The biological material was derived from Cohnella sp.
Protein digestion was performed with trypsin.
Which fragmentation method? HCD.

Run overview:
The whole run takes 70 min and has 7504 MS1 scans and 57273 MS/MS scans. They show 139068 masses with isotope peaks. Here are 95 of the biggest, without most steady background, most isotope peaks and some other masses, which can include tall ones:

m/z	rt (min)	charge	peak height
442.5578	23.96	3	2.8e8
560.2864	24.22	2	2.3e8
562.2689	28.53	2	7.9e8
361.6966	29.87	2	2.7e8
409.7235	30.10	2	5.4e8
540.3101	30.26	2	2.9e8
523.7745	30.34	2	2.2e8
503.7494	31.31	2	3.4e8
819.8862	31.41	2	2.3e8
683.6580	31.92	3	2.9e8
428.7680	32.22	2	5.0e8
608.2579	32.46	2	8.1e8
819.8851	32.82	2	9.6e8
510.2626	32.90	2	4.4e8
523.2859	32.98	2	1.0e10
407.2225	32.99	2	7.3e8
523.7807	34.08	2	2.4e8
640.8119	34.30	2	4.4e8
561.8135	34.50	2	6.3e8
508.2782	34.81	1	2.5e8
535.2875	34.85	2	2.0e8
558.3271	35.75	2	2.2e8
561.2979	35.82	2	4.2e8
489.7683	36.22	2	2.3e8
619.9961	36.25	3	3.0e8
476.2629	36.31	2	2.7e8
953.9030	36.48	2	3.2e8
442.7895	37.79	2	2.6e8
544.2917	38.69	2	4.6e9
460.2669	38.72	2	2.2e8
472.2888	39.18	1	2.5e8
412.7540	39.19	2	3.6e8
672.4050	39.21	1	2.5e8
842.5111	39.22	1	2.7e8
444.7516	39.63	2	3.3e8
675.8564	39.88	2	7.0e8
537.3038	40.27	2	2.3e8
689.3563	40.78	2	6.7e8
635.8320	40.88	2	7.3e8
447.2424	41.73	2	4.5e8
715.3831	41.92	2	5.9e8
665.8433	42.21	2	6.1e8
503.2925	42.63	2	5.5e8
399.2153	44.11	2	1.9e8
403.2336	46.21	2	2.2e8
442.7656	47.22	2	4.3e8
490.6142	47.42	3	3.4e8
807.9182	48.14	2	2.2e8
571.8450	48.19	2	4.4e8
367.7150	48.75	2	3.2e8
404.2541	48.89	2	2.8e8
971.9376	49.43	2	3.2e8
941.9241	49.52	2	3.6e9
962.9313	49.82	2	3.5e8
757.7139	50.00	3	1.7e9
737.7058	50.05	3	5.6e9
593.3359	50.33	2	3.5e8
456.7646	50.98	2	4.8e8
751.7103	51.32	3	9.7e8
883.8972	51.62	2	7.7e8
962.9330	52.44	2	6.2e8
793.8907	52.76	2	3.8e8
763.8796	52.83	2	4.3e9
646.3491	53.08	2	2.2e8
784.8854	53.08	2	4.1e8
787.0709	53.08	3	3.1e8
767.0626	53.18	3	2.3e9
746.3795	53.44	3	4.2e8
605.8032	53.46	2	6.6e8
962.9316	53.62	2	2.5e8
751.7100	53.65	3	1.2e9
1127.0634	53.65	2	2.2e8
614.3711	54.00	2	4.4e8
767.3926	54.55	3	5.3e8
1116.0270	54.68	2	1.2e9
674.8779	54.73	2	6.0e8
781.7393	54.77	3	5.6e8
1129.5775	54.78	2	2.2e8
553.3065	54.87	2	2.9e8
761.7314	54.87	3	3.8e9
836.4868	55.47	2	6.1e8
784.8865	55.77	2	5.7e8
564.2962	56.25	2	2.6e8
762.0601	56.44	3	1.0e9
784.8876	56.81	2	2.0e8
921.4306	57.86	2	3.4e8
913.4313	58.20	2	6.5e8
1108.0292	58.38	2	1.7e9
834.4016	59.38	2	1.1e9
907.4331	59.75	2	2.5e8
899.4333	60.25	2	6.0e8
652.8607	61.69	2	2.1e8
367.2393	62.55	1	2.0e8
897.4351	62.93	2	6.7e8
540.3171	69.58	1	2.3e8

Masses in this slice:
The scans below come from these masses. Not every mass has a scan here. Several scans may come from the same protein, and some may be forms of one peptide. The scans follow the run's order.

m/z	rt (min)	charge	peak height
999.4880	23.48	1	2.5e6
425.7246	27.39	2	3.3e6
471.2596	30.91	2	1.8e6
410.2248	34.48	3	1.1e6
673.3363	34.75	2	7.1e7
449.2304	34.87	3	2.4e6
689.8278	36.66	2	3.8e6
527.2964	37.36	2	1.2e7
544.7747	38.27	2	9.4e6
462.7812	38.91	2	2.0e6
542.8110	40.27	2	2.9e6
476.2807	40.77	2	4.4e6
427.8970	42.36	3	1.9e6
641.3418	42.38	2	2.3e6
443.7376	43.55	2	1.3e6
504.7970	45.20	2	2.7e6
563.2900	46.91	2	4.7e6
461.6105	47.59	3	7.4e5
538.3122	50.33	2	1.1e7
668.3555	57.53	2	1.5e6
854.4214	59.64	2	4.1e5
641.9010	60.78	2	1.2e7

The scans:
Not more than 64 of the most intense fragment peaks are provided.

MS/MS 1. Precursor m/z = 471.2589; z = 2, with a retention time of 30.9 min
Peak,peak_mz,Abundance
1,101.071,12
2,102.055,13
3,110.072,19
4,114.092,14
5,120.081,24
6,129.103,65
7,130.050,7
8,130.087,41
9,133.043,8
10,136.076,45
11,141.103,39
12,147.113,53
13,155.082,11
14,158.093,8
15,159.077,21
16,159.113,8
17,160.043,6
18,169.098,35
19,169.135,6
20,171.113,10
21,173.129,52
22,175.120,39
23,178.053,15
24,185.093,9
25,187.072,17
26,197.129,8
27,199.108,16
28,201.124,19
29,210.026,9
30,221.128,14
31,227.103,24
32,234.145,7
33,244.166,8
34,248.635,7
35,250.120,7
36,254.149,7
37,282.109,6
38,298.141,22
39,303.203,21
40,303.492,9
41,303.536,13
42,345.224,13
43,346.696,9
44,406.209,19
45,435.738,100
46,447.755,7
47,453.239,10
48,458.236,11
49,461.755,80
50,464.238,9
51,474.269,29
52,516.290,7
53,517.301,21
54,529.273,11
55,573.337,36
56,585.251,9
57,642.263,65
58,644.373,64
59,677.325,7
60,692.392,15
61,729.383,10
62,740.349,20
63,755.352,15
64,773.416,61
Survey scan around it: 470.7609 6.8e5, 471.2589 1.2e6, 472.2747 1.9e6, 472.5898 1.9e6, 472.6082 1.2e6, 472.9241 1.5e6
Proposed sequence: APEAVEAVR - high, 99%
From: Methionyl-tRNA formyltransferase (fmt, A0ABT6TI61, Cohnella hashimotonis)
What each peak is:
- 175.120: y1
- 345.224: y3
- 474.269: y4
- 573.337: y5
- 644.373: y6
- 773.416: y7
- 435.738: y8^2
- 169.098: b2
- 298.141: b3
- 158.093: y1-17
- 141.103: a2
- 102.055: Imm-E

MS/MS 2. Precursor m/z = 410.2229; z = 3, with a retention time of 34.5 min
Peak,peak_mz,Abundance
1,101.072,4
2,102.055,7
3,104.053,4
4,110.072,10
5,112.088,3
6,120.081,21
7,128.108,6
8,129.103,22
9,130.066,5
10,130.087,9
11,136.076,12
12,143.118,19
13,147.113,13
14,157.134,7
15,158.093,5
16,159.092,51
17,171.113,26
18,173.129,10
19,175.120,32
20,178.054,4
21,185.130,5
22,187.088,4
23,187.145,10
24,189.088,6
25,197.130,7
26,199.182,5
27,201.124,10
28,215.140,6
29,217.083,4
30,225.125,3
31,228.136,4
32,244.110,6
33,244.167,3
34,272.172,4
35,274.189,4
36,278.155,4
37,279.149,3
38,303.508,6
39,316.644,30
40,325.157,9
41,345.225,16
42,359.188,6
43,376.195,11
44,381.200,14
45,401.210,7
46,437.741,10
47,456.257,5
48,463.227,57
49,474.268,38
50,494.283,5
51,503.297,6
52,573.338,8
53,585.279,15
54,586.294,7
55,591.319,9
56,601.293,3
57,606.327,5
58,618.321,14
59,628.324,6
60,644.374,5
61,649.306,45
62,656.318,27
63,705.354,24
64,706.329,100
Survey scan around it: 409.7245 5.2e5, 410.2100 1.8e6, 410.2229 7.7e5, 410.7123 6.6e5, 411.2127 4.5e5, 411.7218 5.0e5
Relative to scan 1, this peptide measures about 287.14 Da heavier. The peaks in common include scan 1's y1, y3, y4, y5 and y6. Moved by the same mass: that scan's b3 to 585.279 (b5 here).
Proposed sequence: MRAPEAVEAVR - high, 99%
From: Methionyl-tRNA formyltransferase (fmt, A0ABT6TI61, Cohnella hashimotonis)
What each peak is:
- 175.120: y1
- 274.189: y2
- 345.225: y3
- 474.268: y4
- 573.338: y5
- 644.374: y6
- 359.188: b3
- 585.279: b5
- 656.318: b6
- 158.093: y1-17
- 456.257: y4-18
- 628.324: a6
- 102.055: Imm-E
- 104.053: Imm-M
- 112.088: Imm-R-17

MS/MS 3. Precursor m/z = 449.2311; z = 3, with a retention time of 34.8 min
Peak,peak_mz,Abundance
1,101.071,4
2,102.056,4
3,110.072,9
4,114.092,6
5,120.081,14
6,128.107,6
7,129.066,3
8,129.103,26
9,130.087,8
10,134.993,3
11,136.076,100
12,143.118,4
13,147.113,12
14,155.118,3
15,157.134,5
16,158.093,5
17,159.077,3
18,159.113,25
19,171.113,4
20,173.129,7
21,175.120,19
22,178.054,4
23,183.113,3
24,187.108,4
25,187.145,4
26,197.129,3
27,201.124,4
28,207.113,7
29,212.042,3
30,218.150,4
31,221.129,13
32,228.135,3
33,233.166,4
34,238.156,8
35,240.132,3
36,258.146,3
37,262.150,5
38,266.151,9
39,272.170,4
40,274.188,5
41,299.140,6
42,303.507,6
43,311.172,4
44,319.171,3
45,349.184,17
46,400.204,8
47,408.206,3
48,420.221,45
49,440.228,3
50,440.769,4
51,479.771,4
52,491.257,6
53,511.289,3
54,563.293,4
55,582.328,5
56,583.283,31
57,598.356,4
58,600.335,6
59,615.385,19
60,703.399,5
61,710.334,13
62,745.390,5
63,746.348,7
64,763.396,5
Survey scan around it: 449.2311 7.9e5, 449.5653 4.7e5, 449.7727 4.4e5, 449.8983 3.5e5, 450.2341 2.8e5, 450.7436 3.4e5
Proposed sequence: EKASLAYYASSR - high, 99%
From: Pitrilysin family protein (KB449_14315, A0ABT6TH45, Cohnella hashimotonis)
What each peak is:
- 175.120: y1
- 262.150: y2
- 349.184: y3
- 420.221: y4
- 583.283: y5
- 746.348: y6
- 258.146: b2
- 600.335: b6
- 763.396: b7
- 158.093: y1-17
- 240.132: b2-18
- 311.172: b3-18
- 511.289: b5-18
- 582.328: b6-18
- 745.390: b7-18
- 102.056: a1
- 159.077: AS internal
- 173.129: SL-28 internal
- 183.113: SL-18 internal
- 201.124: SL internal
- 136.076: Imm-Y

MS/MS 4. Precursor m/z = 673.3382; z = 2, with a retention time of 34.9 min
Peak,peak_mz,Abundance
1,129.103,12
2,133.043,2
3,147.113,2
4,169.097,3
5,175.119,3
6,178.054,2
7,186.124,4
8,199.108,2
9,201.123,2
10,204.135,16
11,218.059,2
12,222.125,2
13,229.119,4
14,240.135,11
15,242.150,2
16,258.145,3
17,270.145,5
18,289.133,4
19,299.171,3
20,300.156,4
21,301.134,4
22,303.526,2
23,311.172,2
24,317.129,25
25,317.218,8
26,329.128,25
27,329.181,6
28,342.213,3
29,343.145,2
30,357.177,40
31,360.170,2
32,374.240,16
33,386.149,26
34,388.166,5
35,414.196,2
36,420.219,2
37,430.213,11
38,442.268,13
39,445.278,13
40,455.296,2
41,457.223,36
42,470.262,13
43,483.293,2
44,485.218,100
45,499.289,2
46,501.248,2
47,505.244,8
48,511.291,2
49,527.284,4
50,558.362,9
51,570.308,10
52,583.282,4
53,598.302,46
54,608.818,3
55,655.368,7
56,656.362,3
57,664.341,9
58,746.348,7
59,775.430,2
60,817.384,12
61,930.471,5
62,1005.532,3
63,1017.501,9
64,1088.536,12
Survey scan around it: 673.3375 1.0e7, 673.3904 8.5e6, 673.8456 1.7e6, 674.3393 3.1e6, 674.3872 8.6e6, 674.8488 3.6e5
The same neutral mass as scan 3, in a different charge state and at about the same time. The peaks in common include scan 3's b2, y1, y4, y5 and y6.
Proposed sequence: EKASLAYYASSR - fairly high, 90%
From: Pitrilysin family protein (KB449_14315, A0ABT6TH45, Cohnella hashimotonis)
What each peak is:
- 175.119: y1
- 420.219: y4
- 583.282: y5
- 746.348: y6
- 817.384: y7
- 930.471: y8
- 1017.501: y9
- 1088.536: y10
- 608.818: y11^2
- 258.145: b2
- 329.181: b3
- 457.223: y8-17^2
- 240.135: b2-18
- 311.172: b3-18
- 511.291: b5-18
- 664.341: prec-18^2

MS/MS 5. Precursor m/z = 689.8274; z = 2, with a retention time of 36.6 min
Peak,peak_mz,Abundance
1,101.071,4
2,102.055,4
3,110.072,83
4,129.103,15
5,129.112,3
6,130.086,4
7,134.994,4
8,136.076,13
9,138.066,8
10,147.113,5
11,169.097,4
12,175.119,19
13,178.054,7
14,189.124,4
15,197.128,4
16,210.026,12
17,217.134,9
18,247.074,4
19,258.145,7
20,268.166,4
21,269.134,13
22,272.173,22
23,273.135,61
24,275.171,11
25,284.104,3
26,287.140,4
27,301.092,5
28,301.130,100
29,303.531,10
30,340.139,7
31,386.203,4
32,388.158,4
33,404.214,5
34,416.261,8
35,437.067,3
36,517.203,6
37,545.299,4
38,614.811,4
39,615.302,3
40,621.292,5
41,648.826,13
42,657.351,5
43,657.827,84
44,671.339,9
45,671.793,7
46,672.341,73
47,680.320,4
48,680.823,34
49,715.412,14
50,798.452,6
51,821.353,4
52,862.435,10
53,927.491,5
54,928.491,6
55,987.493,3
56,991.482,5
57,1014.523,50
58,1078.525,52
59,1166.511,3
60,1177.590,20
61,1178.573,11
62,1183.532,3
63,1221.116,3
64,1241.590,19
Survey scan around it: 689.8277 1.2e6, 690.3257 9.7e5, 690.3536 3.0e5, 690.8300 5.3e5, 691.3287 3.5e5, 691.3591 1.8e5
Proposed sequence: HYSWVC[+57.0215]RGGTR - very low, 35%
From: AraC family transcriptional regulator (KB449_30115, A0ABT6TQW1, Cohnella hashimotonis), if the peptide is right
What each peak is:
- 175.119: y1
- 991.482: y8
- 1078.525: y9
- 1241.590: y10
- 621.292: y10^2
- 301.130: b2
- 388.158: b3
- 273.135: a2
- 680.823: prec-18^2
- 110.072: Imm-H
- 136.076: Imm-Y

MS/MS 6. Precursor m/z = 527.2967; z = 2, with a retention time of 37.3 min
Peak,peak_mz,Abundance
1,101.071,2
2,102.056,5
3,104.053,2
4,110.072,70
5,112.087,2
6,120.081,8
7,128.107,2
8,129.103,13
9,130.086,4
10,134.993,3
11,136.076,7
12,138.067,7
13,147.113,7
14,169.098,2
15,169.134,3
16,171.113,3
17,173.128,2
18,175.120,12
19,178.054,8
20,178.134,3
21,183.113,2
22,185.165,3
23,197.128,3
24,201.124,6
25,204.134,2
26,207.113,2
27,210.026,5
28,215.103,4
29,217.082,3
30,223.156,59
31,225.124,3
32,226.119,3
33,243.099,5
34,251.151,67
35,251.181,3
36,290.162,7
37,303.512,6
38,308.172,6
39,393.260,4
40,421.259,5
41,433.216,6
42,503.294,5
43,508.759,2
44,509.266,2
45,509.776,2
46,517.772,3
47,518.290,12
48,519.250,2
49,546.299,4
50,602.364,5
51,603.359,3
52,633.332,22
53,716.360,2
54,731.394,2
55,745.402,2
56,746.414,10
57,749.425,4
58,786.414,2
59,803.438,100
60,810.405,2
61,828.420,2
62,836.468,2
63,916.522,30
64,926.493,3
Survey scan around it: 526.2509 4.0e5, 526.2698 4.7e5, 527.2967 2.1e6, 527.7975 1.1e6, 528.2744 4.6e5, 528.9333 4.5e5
Proposed sequence: HLGISIGSNR - high, 99%
From: Aldo/keto reductase (KB449_12090, A0ABT6TFU5, Cohnella hashimotonis)
What each peak is:
- 175.120: y1
- 433.216: y4
- 546.299: y5
- 633.332: y6
- 746.414: y7
- 803.438: y8
- 916.522: y9
- 251.151: b2
- 308.172: b3
- 421.259: b4
- 786.414: y8-17
- 290.162: b3-18
- 603.359: b6-18
- 223.156: a2
- 393.260: a4
- 518.290: prec-18^2
- 171.113: LG internal
- 173.128: IS-28 internal
- 183.113: IS-18 internal
- 201.124: IS internal
- 110.072: Imm-H
- 112.087: Imm-R-17

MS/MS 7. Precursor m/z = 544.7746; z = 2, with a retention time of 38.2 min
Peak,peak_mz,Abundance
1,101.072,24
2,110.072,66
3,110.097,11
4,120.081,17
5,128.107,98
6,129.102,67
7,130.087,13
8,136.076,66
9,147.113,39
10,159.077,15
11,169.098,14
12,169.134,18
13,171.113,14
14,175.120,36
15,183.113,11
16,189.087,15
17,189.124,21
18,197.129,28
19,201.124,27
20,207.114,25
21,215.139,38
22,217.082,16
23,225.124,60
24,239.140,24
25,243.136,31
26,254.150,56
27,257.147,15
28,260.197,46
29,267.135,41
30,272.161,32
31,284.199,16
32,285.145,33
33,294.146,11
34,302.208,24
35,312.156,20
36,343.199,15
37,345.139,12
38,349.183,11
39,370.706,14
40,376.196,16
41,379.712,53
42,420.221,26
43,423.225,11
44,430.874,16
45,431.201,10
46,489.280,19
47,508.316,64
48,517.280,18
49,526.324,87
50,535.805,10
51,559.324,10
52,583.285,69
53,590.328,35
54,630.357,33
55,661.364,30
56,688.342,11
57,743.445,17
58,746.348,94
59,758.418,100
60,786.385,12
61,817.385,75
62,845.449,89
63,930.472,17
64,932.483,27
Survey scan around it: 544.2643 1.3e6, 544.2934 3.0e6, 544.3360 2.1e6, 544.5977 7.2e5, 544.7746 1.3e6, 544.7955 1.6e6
Compared with scan 4, the neutral mass is about 257.13 Da lighter. Shared peaks include that scan's y1, y4, y5, y6, y7 and y8.
Proposed sequence: ASLAYYASSR - high, 99%
From: Pitrilysin family protein (KB449_14315, A0ABT6TH45, Cohnella hashimotonis)
What each peak is:
- 175.120: y1
- 349.183: y3
- 420.221: y4
- 583.285: y5
- 746.348: y6
- 817.385: y7
- 930.472: y8
- 159.077: b2
- 272.161: b3
- 343.199: b4
- 254.150: b3-18
- 136.076: Imm-Y

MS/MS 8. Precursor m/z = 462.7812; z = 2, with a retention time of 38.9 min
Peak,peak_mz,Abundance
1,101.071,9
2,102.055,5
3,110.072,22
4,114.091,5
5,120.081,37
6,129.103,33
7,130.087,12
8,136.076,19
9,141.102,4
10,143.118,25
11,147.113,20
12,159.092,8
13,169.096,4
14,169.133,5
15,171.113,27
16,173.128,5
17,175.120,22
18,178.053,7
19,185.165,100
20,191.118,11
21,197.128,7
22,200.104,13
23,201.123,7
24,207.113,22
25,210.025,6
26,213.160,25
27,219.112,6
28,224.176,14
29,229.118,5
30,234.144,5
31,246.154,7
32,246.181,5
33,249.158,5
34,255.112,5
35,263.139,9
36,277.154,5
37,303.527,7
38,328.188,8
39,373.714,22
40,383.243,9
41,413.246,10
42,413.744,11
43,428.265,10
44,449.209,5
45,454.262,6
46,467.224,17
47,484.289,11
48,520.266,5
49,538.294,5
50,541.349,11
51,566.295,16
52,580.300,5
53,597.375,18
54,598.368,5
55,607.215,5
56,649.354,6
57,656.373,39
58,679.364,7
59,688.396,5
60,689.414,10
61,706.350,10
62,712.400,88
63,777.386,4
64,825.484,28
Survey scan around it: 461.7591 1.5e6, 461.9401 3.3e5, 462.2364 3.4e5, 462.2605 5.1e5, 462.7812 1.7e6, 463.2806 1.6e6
Proposed sequence: VLDLTHVK - high, 99%
From: Cyclase family protein (KB449_21260, A0ABT6TKZ6, Cohnella hashimotonis)
What each peak is:
- 147.113: y1
- 246.181: y2
- 383.243: y3
- 484.289: y4
- 597.375: y5
- 712.400: y6
- 825.484: y7
- 413.246: y7^2
- 213.160: b2
- 328.188: b3
- 129.103: y1-18
- 130.087: y1-17
- 185.165: a2
- 454.262: prec-17^2
- 201.123: LD-28 internal
- 229.118: LD internal
- 467.224: DLTH internal
- 110.072: Imm-H
- 413.744: y7^2 M+1

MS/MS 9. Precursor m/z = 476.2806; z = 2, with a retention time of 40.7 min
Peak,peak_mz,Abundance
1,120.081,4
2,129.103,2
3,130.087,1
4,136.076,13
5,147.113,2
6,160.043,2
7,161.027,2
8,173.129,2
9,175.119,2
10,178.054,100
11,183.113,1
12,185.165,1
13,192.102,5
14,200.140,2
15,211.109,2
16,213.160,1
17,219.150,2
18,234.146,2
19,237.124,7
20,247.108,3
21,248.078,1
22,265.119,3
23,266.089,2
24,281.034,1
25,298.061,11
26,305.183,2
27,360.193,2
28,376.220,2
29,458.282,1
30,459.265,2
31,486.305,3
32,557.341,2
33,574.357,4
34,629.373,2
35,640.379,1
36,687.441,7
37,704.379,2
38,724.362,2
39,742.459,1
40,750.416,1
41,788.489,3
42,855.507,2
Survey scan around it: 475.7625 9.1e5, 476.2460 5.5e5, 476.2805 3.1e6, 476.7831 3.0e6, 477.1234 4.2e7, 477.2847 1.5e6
Proposed sequence: YTLVVAASK - high, 99%
From: DNA-directed RNA polymerase subunit omega (rpoZ, A0ABT6TKH6, Cohnella hashimotonis)
What each peak is:
- 147.113: y1
- 234.146: y2
- 305.183: y3
- 376.220: y4
- 574.357: y6
- 687.441: y7
- 788.489: y8
- 265.119: b2
- 129.103: y1-18
- 130.087: y1-17
- 247.108: b2-18
- 360.193: b3-18
- 459.265: b4-18
- 629.373: b6-18
- 237.124: a2
- 136.076: Imm-Y

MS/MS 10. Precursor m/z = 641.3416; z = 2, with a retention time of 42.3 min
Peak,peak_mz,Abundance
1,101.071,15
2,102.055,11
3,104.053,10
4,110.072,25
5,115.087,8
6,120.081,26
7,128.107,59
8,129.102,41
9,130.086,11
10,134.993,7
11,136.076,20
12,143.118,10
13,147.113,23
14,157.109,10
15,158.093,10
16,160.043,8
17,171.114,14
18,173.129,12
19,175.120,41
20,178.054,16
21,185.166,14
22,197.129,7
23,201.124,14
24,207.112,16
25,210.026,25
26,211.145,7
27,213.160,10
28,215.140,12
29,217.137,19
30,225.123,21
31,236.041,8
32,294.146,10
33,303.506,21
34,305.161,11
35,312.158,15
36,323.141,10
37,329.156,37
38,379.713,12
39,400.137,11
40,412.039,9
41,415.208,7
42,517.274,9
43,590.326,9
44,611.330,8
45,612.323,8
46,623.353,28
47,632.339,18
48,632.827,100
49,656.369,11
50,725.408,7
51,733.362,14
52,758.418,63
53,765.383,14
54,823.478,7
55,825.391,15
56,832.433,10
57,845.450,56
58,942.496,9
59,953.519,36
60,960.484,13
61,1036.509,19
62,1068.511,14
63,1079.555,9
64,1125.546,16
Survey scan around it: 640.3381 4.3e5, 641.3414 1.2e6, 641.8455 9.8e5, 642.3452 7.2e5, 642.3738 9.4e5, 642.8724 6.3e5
Proposed sequence: RGDYQIVQFR - high, 99%
From: Pitrilysin family protein (KB449_14315, A0ABT6TH45, Cohnella hashimotonis)
What each peak is:
- 175.120: y1
- 953.519: y7
- 1125.546: y9
- 329.156: b3
- 733.362: b6
- 832.433: b7
- 960.484: b8
- 157.109: y1-18
- 158.093: y1-17
- 305.161: y2-17
- 942.496: b8-18
- 632.339: prec-18^2
- 632.827: prec-17^2
- 101.071: Imm-Q
- 120.081: Imm-F
- 136.076: Imm-Y

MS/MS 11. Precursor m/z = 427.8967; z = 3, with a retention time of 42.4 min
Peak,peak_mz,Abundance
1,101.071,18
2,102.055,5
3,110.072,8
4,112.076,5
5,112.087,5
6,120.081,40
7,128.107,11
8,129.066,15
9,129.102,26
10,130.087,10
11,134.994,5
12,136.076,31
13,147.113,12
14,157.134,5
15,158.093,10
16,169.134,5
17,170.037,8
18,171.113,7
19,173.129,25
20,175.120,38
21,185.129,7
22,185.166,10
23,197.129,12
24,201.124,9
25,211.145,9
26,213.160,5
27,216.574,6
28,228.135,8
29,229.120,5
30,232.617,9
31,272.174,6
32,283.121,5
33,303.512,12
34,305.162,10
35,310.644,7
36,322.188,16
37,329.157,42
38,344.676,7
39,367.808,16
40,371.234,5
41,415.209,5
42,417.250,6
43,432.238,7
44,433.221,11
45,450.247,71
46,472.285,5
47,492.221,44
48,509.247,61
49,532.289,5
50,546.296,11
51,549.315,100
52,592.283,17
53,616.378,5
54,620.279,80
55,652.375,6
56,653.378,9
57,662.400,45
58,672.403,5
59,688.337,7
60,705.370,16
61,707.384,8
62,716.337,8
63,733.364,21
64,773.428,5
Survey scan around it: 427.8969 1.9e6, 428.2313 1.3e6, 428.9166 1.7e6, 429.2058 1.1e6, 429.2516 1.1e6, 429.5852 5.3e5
The same neutral mass as scan 10, at another charge and at about the same time. The peaks in common include that scan's b3, b6 and y1.
Proposed sequence: RGDYQIVQFR - high, 99%
From: Pitrilysin family protein (KB449_14315, A0ABT6TH45, Cohnella hashimotonis)
What each peak is:
- 175.120: y1
- 322.188: y2
- 450.247: y3
- 549.315: y4
- 662.400: y5
- 329.157: b3
- 492.221: b4
- 620.279: b5
- 310.644: b5^2
- 733.364: b6
- 158.093: y1-17
- 305.162: y2-17
- 432.238: y3-18
- 433.221: y3-17
- 532.289: y4-17
- 773.428: y6-17
- 716.337: b6-17
- 592.283: a5
- 705.370: a6
- 185.166: IV-28 internal
- 213.160: IV internal
- 228.135: VQ internal
- 101.071: Imm-Q
- 112.087: Imm-R-17
- 120.081: Imm-F
- 136.076: Imm-Y

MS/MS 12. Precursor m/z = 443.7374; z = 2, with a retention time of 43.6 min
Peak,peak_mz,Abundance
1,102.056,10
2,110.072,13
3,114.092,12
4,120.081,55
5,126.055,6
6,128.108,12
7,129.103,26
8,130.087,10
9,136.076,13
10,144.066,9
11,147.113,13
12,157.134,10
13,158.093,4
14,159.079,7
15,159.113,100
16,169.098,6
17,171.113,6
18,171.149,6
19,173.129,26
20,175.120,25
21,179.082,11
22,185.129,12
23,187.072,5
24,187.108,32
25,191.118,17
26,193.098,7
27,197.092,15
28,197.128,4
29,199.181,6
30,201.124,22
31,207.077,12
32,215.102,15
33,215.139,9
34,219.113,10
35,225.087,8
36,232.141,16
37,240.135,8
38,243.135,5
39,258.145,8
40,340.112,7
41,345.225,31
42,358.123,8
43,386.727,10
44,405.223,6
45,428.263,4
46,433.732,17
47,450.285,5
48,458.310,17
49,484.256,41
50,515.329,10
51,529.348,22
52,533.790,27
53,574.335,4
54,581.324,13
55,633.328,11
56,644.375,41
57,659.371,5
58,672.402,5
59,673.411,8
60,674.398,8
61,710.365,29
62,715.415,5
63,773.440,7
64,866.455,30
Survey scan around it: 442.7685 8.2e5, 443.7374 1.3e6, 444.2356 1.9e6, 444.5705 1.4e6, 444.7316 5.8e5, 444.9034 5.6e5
Proposed sequence: [+42.0106]-EADAILGR - fairly high, 85%
From: Aldo/keto reductase (KB449_12090, A0ABT6TFU5, Cohnella hashimotonis)
What each peak is:
- 175.120: y1
- 232.141: y2
- 345.225: y3
- 458.310: y4
- 529.348: y5
- 644.375: y6
- 715.415: y7
- 358.123: b3
- 158.093: y1-17
- 225.087: b2-18
- 340.112: b3-18
- 144.066: a1
- 215.102: a2
- 102.056: Imm-E

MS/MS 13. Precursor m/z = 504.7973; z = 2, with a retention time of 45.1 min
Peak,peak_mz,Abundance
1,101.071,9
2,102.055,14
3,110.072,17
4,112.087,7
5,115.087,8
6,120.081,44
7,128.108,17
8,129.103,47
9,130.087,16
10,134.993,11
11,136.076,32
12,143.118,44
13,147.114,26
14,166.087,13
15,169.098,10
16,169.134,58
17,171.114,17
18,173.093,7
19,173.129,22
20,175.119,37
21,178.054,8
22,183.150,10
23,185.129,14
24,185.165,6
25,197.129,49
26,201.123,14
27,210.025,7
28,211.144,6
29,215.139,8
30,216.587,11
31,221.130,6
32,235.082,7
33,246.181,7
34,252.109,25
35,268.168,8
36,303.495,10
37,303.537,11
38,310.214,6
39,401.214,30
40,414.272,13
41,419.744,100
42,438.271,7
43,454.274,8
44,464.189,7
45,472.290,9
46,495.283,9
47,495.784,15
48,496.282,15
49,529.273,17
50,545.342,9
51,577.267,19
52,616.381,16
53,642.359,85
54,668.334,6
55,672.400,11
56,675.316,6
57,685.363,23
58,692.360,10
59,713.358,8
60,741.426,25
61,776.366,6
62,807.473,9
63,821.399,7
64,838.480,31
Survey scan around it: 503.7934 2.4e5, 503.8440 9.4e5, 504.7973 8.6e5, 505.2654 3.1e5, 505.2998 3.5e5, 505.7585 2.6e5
Proposed sequence: GLPVLQPER - fairly high, 90%
From: Methionyl-tRNA formyltransferase (fmt, A0ABT6TI61, Cohnella hashimotonis)
What each peak is:
- 175.119: y1
- 401.214: y3
- 529.273: y4
- 642.359: y5
- 741.426: y6
- 838.480: y7
- 419.744: y7^2
- 171.114: b2
- 268.168: b3
- 143.118: a2
- 495.784: prec-18^2
- 496.282: prec-17^2
- 310.214: LPV internal
- 438.271: PVLQ internal
- 101.071: Imm-Q
- 102.055: Imm-E
- 112.087: Imm-R-17

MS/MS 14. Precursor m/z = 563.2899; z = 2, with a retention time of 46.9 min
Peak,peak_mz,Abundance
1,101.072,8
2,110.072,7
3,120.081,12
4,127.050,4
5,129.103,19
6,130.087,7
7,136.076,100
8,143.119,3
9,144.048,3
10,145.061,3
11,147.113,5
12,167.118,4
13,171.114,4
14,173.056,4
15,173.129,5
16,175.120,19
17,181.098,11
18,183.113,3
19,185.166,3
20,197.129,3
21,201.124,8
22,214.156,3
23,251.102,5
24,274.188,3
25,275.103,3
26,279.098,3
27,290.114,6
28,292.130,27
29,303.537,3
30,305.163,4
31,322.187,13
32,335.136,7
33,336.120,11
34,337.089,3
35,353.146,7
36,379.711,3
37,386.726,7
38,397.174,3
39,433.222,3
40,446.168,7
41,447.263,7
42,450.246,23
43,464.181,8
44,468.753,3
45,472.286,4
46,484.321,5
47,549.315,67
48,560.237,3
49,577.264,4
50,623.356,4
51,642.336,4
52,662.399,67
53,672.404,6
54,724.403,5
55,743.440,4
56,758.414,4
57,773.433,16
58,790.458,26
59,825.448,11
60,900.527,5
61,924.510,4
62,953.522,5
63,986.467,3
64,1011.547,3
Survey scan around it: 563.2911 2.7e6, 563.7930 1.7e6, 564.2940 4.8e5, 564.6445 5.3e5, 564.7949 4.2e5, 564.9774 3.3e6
Compared with scan 11, the neutral mass is about 156.10 Da lighter. Shared peaks include that scan's y1, y2, y3, y4 and y5. Moved by the same mass: scan 11's b3 to 173.056 (b2 here), b4 to 336.120 (b3 here), b5 to 464.181 (b4 here), b6 to 577.264 (b5 here).
Proposed sequence: GDYQIVQFR - high, 99%
From: Pitrilysin family protein (KB449_14315, A0ABT6TH45, Cohnella hashimotonis)
What each peak is:
- 175.120: y1
- 322.187: y2
- 450.246: y3
- 549.315: y4
- 662.399: y5
- 790.458: y6
- 953.522: y7
- 173.056: b2
- 336.120: b3
- 464.181: b4
- 577.264: b5
- 305.163: y2-17
- 433.222: y3-17
- 773.433: y6-17
- 468.753: y7-17^2
- 446.168: b4-18
- 560.237: b5-17
- 145.061: a2
- 251.102: DY-28 internal
- 279.098: DY internal
- 292.130: YQ internal
- 101.072: Imm-Q
- 120.081: Imm-F
- 136.076: Imm-Y

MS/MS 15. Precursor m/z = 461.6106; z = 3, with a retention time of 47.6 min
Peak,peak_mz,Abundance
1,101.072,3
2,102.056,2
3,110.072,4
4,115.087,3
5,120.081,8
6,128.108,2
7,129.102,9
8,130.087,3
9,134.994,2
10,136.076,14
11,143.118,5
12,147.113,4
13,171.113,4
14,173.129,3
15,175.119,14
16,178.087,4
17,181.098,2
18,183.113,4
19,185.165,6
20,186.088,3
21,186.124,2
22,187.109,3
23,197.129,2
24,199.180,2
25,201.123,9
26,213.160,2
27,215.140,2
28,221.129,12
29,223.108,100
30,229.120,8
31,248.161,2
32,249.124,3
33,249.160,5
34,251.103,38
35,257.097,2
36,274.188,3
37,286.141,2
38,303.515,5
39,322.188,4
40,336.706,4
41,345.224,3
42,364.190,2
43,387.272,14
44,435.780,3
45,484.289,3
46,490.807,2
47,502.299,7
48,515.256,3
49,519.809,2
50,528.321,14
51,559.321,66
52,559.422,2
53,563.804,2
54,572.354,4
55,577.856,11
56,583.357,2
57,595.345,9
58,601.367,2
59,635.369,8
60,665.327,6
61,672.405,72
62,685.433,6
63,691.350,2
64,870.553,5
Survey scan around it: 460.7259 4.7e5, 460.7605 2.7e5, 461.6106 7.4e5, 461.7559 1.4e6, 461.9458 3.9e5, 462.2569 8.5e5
Proposed sequence: LDVGQGKLNLGLR - high, 99%
From: Pitrilysin family protein (KB449_14315, A0ABT6TH45, Cohnella hashimotonis)
What each peak is:
- 175.119: y1
- 345.224: y3
- 572.354: y5
- 685.433: y6
- 870.553: y8
- 435.780: y8^2
- 528.321: y10^2
- 577.856: y11^2
- 635.369: y12^2
- 229.120: b2
- 201.123: a2
- 101.072: Imm-Q

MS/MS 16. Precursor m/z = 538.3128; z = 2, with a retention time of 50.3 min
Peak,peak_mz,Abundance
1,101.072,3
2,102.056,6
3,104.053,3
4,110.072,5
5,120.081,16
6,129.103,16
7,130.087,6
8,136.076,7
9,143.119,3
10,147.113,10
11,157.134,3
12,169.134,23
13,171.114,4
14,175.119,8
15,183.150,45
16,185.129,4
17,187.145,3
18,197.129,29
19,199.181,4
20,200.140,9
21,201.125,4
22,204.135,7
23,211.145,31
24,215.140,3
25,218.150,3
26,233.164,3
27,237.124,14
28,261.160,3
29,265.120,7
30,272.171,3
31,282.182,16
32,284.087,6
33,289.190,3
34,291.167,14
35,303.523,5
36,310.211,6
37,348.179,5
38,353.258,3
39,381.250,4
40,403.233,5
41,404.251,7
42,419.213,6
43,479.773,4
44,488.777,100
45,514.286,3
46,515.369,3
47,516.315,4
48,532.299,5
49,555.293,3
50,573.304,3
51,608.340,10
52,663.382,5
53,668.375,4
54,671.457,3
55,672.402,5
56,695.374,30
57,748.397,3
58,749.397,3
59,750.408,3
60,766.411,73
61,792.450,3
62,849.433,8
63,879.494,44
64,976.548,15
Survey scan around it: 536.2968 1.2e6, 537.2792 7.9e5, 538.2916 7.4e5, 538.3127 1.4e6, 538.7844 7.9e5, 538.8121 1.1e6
Proposed sequence: VPLASGFLSGK - high, 99%
From: Aldo/keto reductase (KB449_12090, A0ABT6TFU5, Cohnella hashimotonis)
What each peak is:
- 147.113: y1
- 204.135: y2
- 291.167: y3
- 404.251: y4
- 608.340: y6
- 695.374: y7
- 766.411: y8
- 879.494: y9
- 976.548: y10
- 488.777: y10^2
- 197.129: b2
- 310.211: b3
- 381.250: b4
- 129.103: y1-18
- 130.087: y1-17
- 748.397: y8-18
- 479.773: y10-18^2
- 169.134: a2
- 353.258: a4
- 157.134: LA-28 internal
- 183.150: PL-28 internal
- 185.129: LA internal
- 201.125: LS internal
- 211.145: PL internal
- 233.164: FL-28 internal
- 261.160: FL internal
- 282.182: PLA internal
- 573.304: PLASGF internal
- 120.081: Imm-F

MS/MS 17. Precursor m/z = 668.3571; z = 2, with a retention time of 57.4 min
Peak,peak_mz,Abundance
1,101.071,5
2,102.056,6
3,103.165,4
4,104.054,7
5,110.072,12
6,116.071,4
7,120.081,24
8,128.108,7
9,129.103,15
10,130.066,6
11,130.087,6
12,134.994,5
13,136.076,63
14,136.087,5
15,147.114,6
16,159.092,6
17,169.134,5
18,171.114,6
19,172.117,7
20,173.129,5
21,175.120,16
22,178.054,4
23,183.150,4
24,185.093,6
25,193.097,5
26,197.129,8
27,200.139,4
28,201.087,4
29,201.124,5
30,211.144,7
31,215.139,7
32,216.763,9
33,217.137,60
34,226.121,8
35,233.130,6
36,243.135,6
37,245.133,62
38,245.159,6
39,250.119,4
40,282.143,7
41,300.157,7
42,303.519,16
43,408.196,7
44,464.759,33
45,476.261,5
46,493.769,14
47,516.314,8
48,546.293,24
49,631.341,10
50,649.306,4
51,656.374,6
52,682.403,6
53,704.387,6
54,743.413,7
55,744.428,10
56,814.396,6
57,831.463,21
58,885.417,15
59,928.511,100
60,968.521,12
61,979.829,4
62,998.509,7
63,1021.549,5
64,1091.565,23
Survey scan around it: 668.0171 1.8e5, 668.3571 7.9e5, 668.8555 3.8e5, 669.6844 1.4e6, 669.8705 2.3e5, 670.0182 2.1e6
Proposed sequence: MLYPSIDELVR - high, 99%
From: DNA-directed RNA polymerase subunit omega (rpoZ, A0ABT6TKH6, Cohnella hashimotonis)
What each peak is:
- 175.120: y1
- 516.314: y4
- 631.341: y5
- 744.428: y6
- 831.463: y7
- 928.511: y8
- 464.759: y8^2
- 1091.565: y9
- 546.293: y9^2
- 245.133: b2
- 408.196: b3
- 217.137: a2
- 173.129: SI-28 internal
- 185.093: PS internal
- 201.124: SI internal
- 215.139: EL-28 internal
- 243.135: EL internal
- 102.056: Imm-E
- 104.054: Imm-M
- 136.076: Imm-Y

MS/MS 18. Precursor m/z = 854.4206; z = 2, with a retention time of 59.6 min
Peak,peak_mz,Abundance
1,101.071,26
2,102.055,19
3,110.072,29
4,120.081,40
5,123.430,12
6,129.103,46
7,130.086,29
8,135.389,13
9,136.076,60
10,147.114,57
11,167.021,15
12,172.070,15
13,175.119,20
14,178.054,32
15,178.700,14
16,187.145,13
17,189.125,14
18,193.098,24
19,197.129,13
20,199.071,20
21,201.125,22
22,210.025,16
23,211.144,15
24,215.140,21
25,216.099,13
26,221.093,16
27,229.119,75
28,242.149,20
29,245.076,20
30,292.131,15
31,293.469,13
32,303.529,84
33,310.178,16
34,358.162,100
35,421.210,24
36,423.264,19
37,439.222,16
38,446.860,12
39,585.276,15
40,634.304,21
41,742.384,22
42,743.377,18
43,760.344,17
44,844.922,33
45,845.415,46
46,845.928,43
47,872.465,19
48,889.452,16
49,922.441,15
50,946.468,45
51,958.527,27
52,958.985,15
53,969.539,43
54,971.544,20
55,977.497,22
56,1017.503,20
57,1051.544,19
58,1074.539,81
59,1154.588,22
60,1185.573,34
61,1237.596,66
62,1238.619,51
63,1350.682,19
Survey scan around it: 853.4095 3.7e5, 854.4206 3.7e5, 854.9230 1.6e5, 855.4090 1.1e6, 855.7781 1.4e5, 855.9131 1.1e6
Proposed sequence: LDELYGAGFGFDIYK - high, 99%
From: Pitrilysin family protein (KB449_14315, A0ABT6TH45, Cohnella hashimotonis)
What each peak is:
- 147.114: y1
- 310.178: y2
- 423.264: y3
- 742.384: y6
- 889.452: y7
- 946.468: y8
- 1017.503: y9
- 1074.539: y10
- 1237.596: y11
- 1350.682: y12
- 229.119: b2
- 358.162: b3
- 634.304: b5
- 129.103: y1-18
- 130.086: y1-17
- 201.125: a2
- 845.415: prec-18^2
- 193.098: YG-28 internal
- 221.093: YG internal
- 245.076: DE internal
- 292.131: YGA internal
- 102.055: Imm-E
- 120.081: Imm-F
- 136.076: Imm-Y

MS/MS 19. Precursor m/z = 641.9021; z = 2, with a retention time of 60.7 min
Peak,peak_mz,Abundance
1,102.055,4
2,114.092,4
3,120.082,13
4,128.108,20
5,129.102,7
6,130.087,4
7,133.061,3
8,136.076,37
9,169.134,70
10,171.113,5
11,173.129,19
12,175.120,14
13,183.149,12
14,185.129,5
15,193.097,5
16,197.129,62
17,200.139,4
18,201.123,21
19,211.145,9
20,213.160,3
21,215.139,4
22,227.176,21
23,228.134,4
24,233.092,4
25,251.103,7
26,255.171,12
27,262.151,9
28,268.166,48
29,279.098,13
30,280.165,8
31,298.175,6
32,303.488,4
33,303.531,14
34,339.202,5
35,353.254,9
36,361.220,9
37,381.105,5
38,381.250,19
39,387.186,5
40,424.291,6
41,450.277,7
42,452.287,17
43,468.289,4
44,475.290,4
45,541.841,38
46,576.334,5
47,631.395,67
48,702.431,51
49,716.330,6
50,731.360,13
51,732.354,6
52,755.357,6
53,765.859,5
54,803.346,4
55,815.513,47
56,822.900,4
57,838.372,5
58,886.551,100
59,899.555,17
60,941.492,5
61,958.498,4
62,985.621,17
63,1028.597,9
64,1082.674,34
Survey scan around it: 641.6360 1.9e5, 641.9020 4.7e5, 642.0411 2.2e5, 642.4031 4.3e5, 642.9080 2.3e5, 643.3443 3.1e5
Proposed sequence: VTPVALAPFVLR - high, 99%
From: Pitrilysin family protein (KB449_14315, A0ABT6TH45, Cohnella hashimotonis)
What each peak is:
- 175.120: y1
- 631.395: y5
- 702.431: y6
- 815.513: y7
- 886.551: y8
- 985.621: y9
- 1082.674: y10
- 541.841: y10^2
- 201.123: b2
- 298.175: b3
- 280.165: b3-18
- 450.277: b5-18
- 173.129: a2
- 169.134: PV-28 internal
- 171.113: VA internal
- 185.129: AL internal
- 197.129: PV internal
- 213.160: VL internal
- 268.166: PVA internal
- 381.250: PVAL internal
- 452.287: PVALA internal
- 120.082: Imm-F

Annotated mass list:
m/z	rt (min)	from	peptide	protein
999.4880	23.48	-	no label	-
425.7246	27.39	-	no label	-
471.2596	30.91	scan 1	APEAVEAVR	fmt
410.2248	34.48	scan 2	MRAPEAVEAVR	fmt
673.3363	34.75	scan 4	EKASLAYYASSR	Pitrilysin family protein (A0ABT6TH45)
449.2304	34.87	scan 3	EKASLAYYASSR	Pitrilysin family protein (A0ABT6TH45)
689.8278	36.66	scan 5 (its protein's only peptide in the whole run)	HYSWVC[+57.0215]RGGTR (only a guess)	AraC family transcriptional regulator (A0ABT6TQW1), if the peptide is right (rests on one peptide)
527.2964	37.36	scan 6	HLGISIGSNR	Aldo/keto reductase (A0ABT6TFU5)
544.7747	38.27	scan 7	ASLAYYASSR	Pitrilysin family protein (A0ABT6TH45)
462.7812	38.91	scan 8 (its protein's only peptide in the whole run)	VLDLTHVK	Cyclase family protein (A0ABT6TKZ6) (rests on one peptide)
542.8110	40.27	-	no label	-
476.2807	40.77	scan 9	YTLVVAASK	rpoZ
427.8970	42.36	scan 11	RGDYQIVQFR	Pitrilysin family protein (A0ABT6TH45)
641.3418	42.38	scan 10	RGDYQIVQFR	Pitrilysin family protein (A0ABT6TH45)
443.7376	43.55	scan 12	[+42.0106]-EADAILGR	Aldo/keto reductase (A0ABT6TFU5)
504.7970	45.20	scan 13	GLPVLQPER	fmt
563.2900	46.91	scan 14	GDYQIVQFR	Pitrilysin family protein (A0ABT6TH45)
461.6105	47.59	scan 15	LDVGQGKLNLGLR	Pitrilysin family protein (A0ABT6TH45)
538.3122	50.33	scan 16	VPLASGFLSGK	Aldo/keto reductase (A0ABT6TFU5)
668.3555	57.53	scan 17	MLYPSIDELVR	rpoZ
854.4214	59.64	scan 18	LDELYGAGFGFDIYK	Pitrilysin family protein (A0ABT6TH45)
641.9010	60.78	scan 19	VTPVALAPFVLR	Pitrilysin family protein (A0ABT6TH45)

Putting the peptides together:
- Scans 1, 2 and 13: 3 peptides of Methionyl-tRNA formyltransferase (fmt, A0ABT6TI61, Cohnella hashimotonis). These scans cover residues 58-77 of its 319 residues.
- Scans 3, 4, 7, 10, 11, 14, 15, 18 and 19: 7 peptides of Pitrilysin family protein (KB449_14315, A0ABT6TH45, Cohnella hashimotonis). These scans cover residues 29-40, 56-80, 240-252 and 286-297 of its 419 residues.
- Scans 6, 12 and 16: 3 peptides of Aldo/keto reductase (KB449_12090, A0ABT6TFU5, Cohnella hashimotonis). These scans cover residues 35-42, 151-160 and 206-216 of its 303 residues.
- Scans 9 and 17: 2 peptides of DNA-directed RNA polymerase subunit omega (rpoZ, A0ABT6TKH6, Cohnella hashimotonis). These scans cover residues 1-11 and 17-25 of its 78 residues.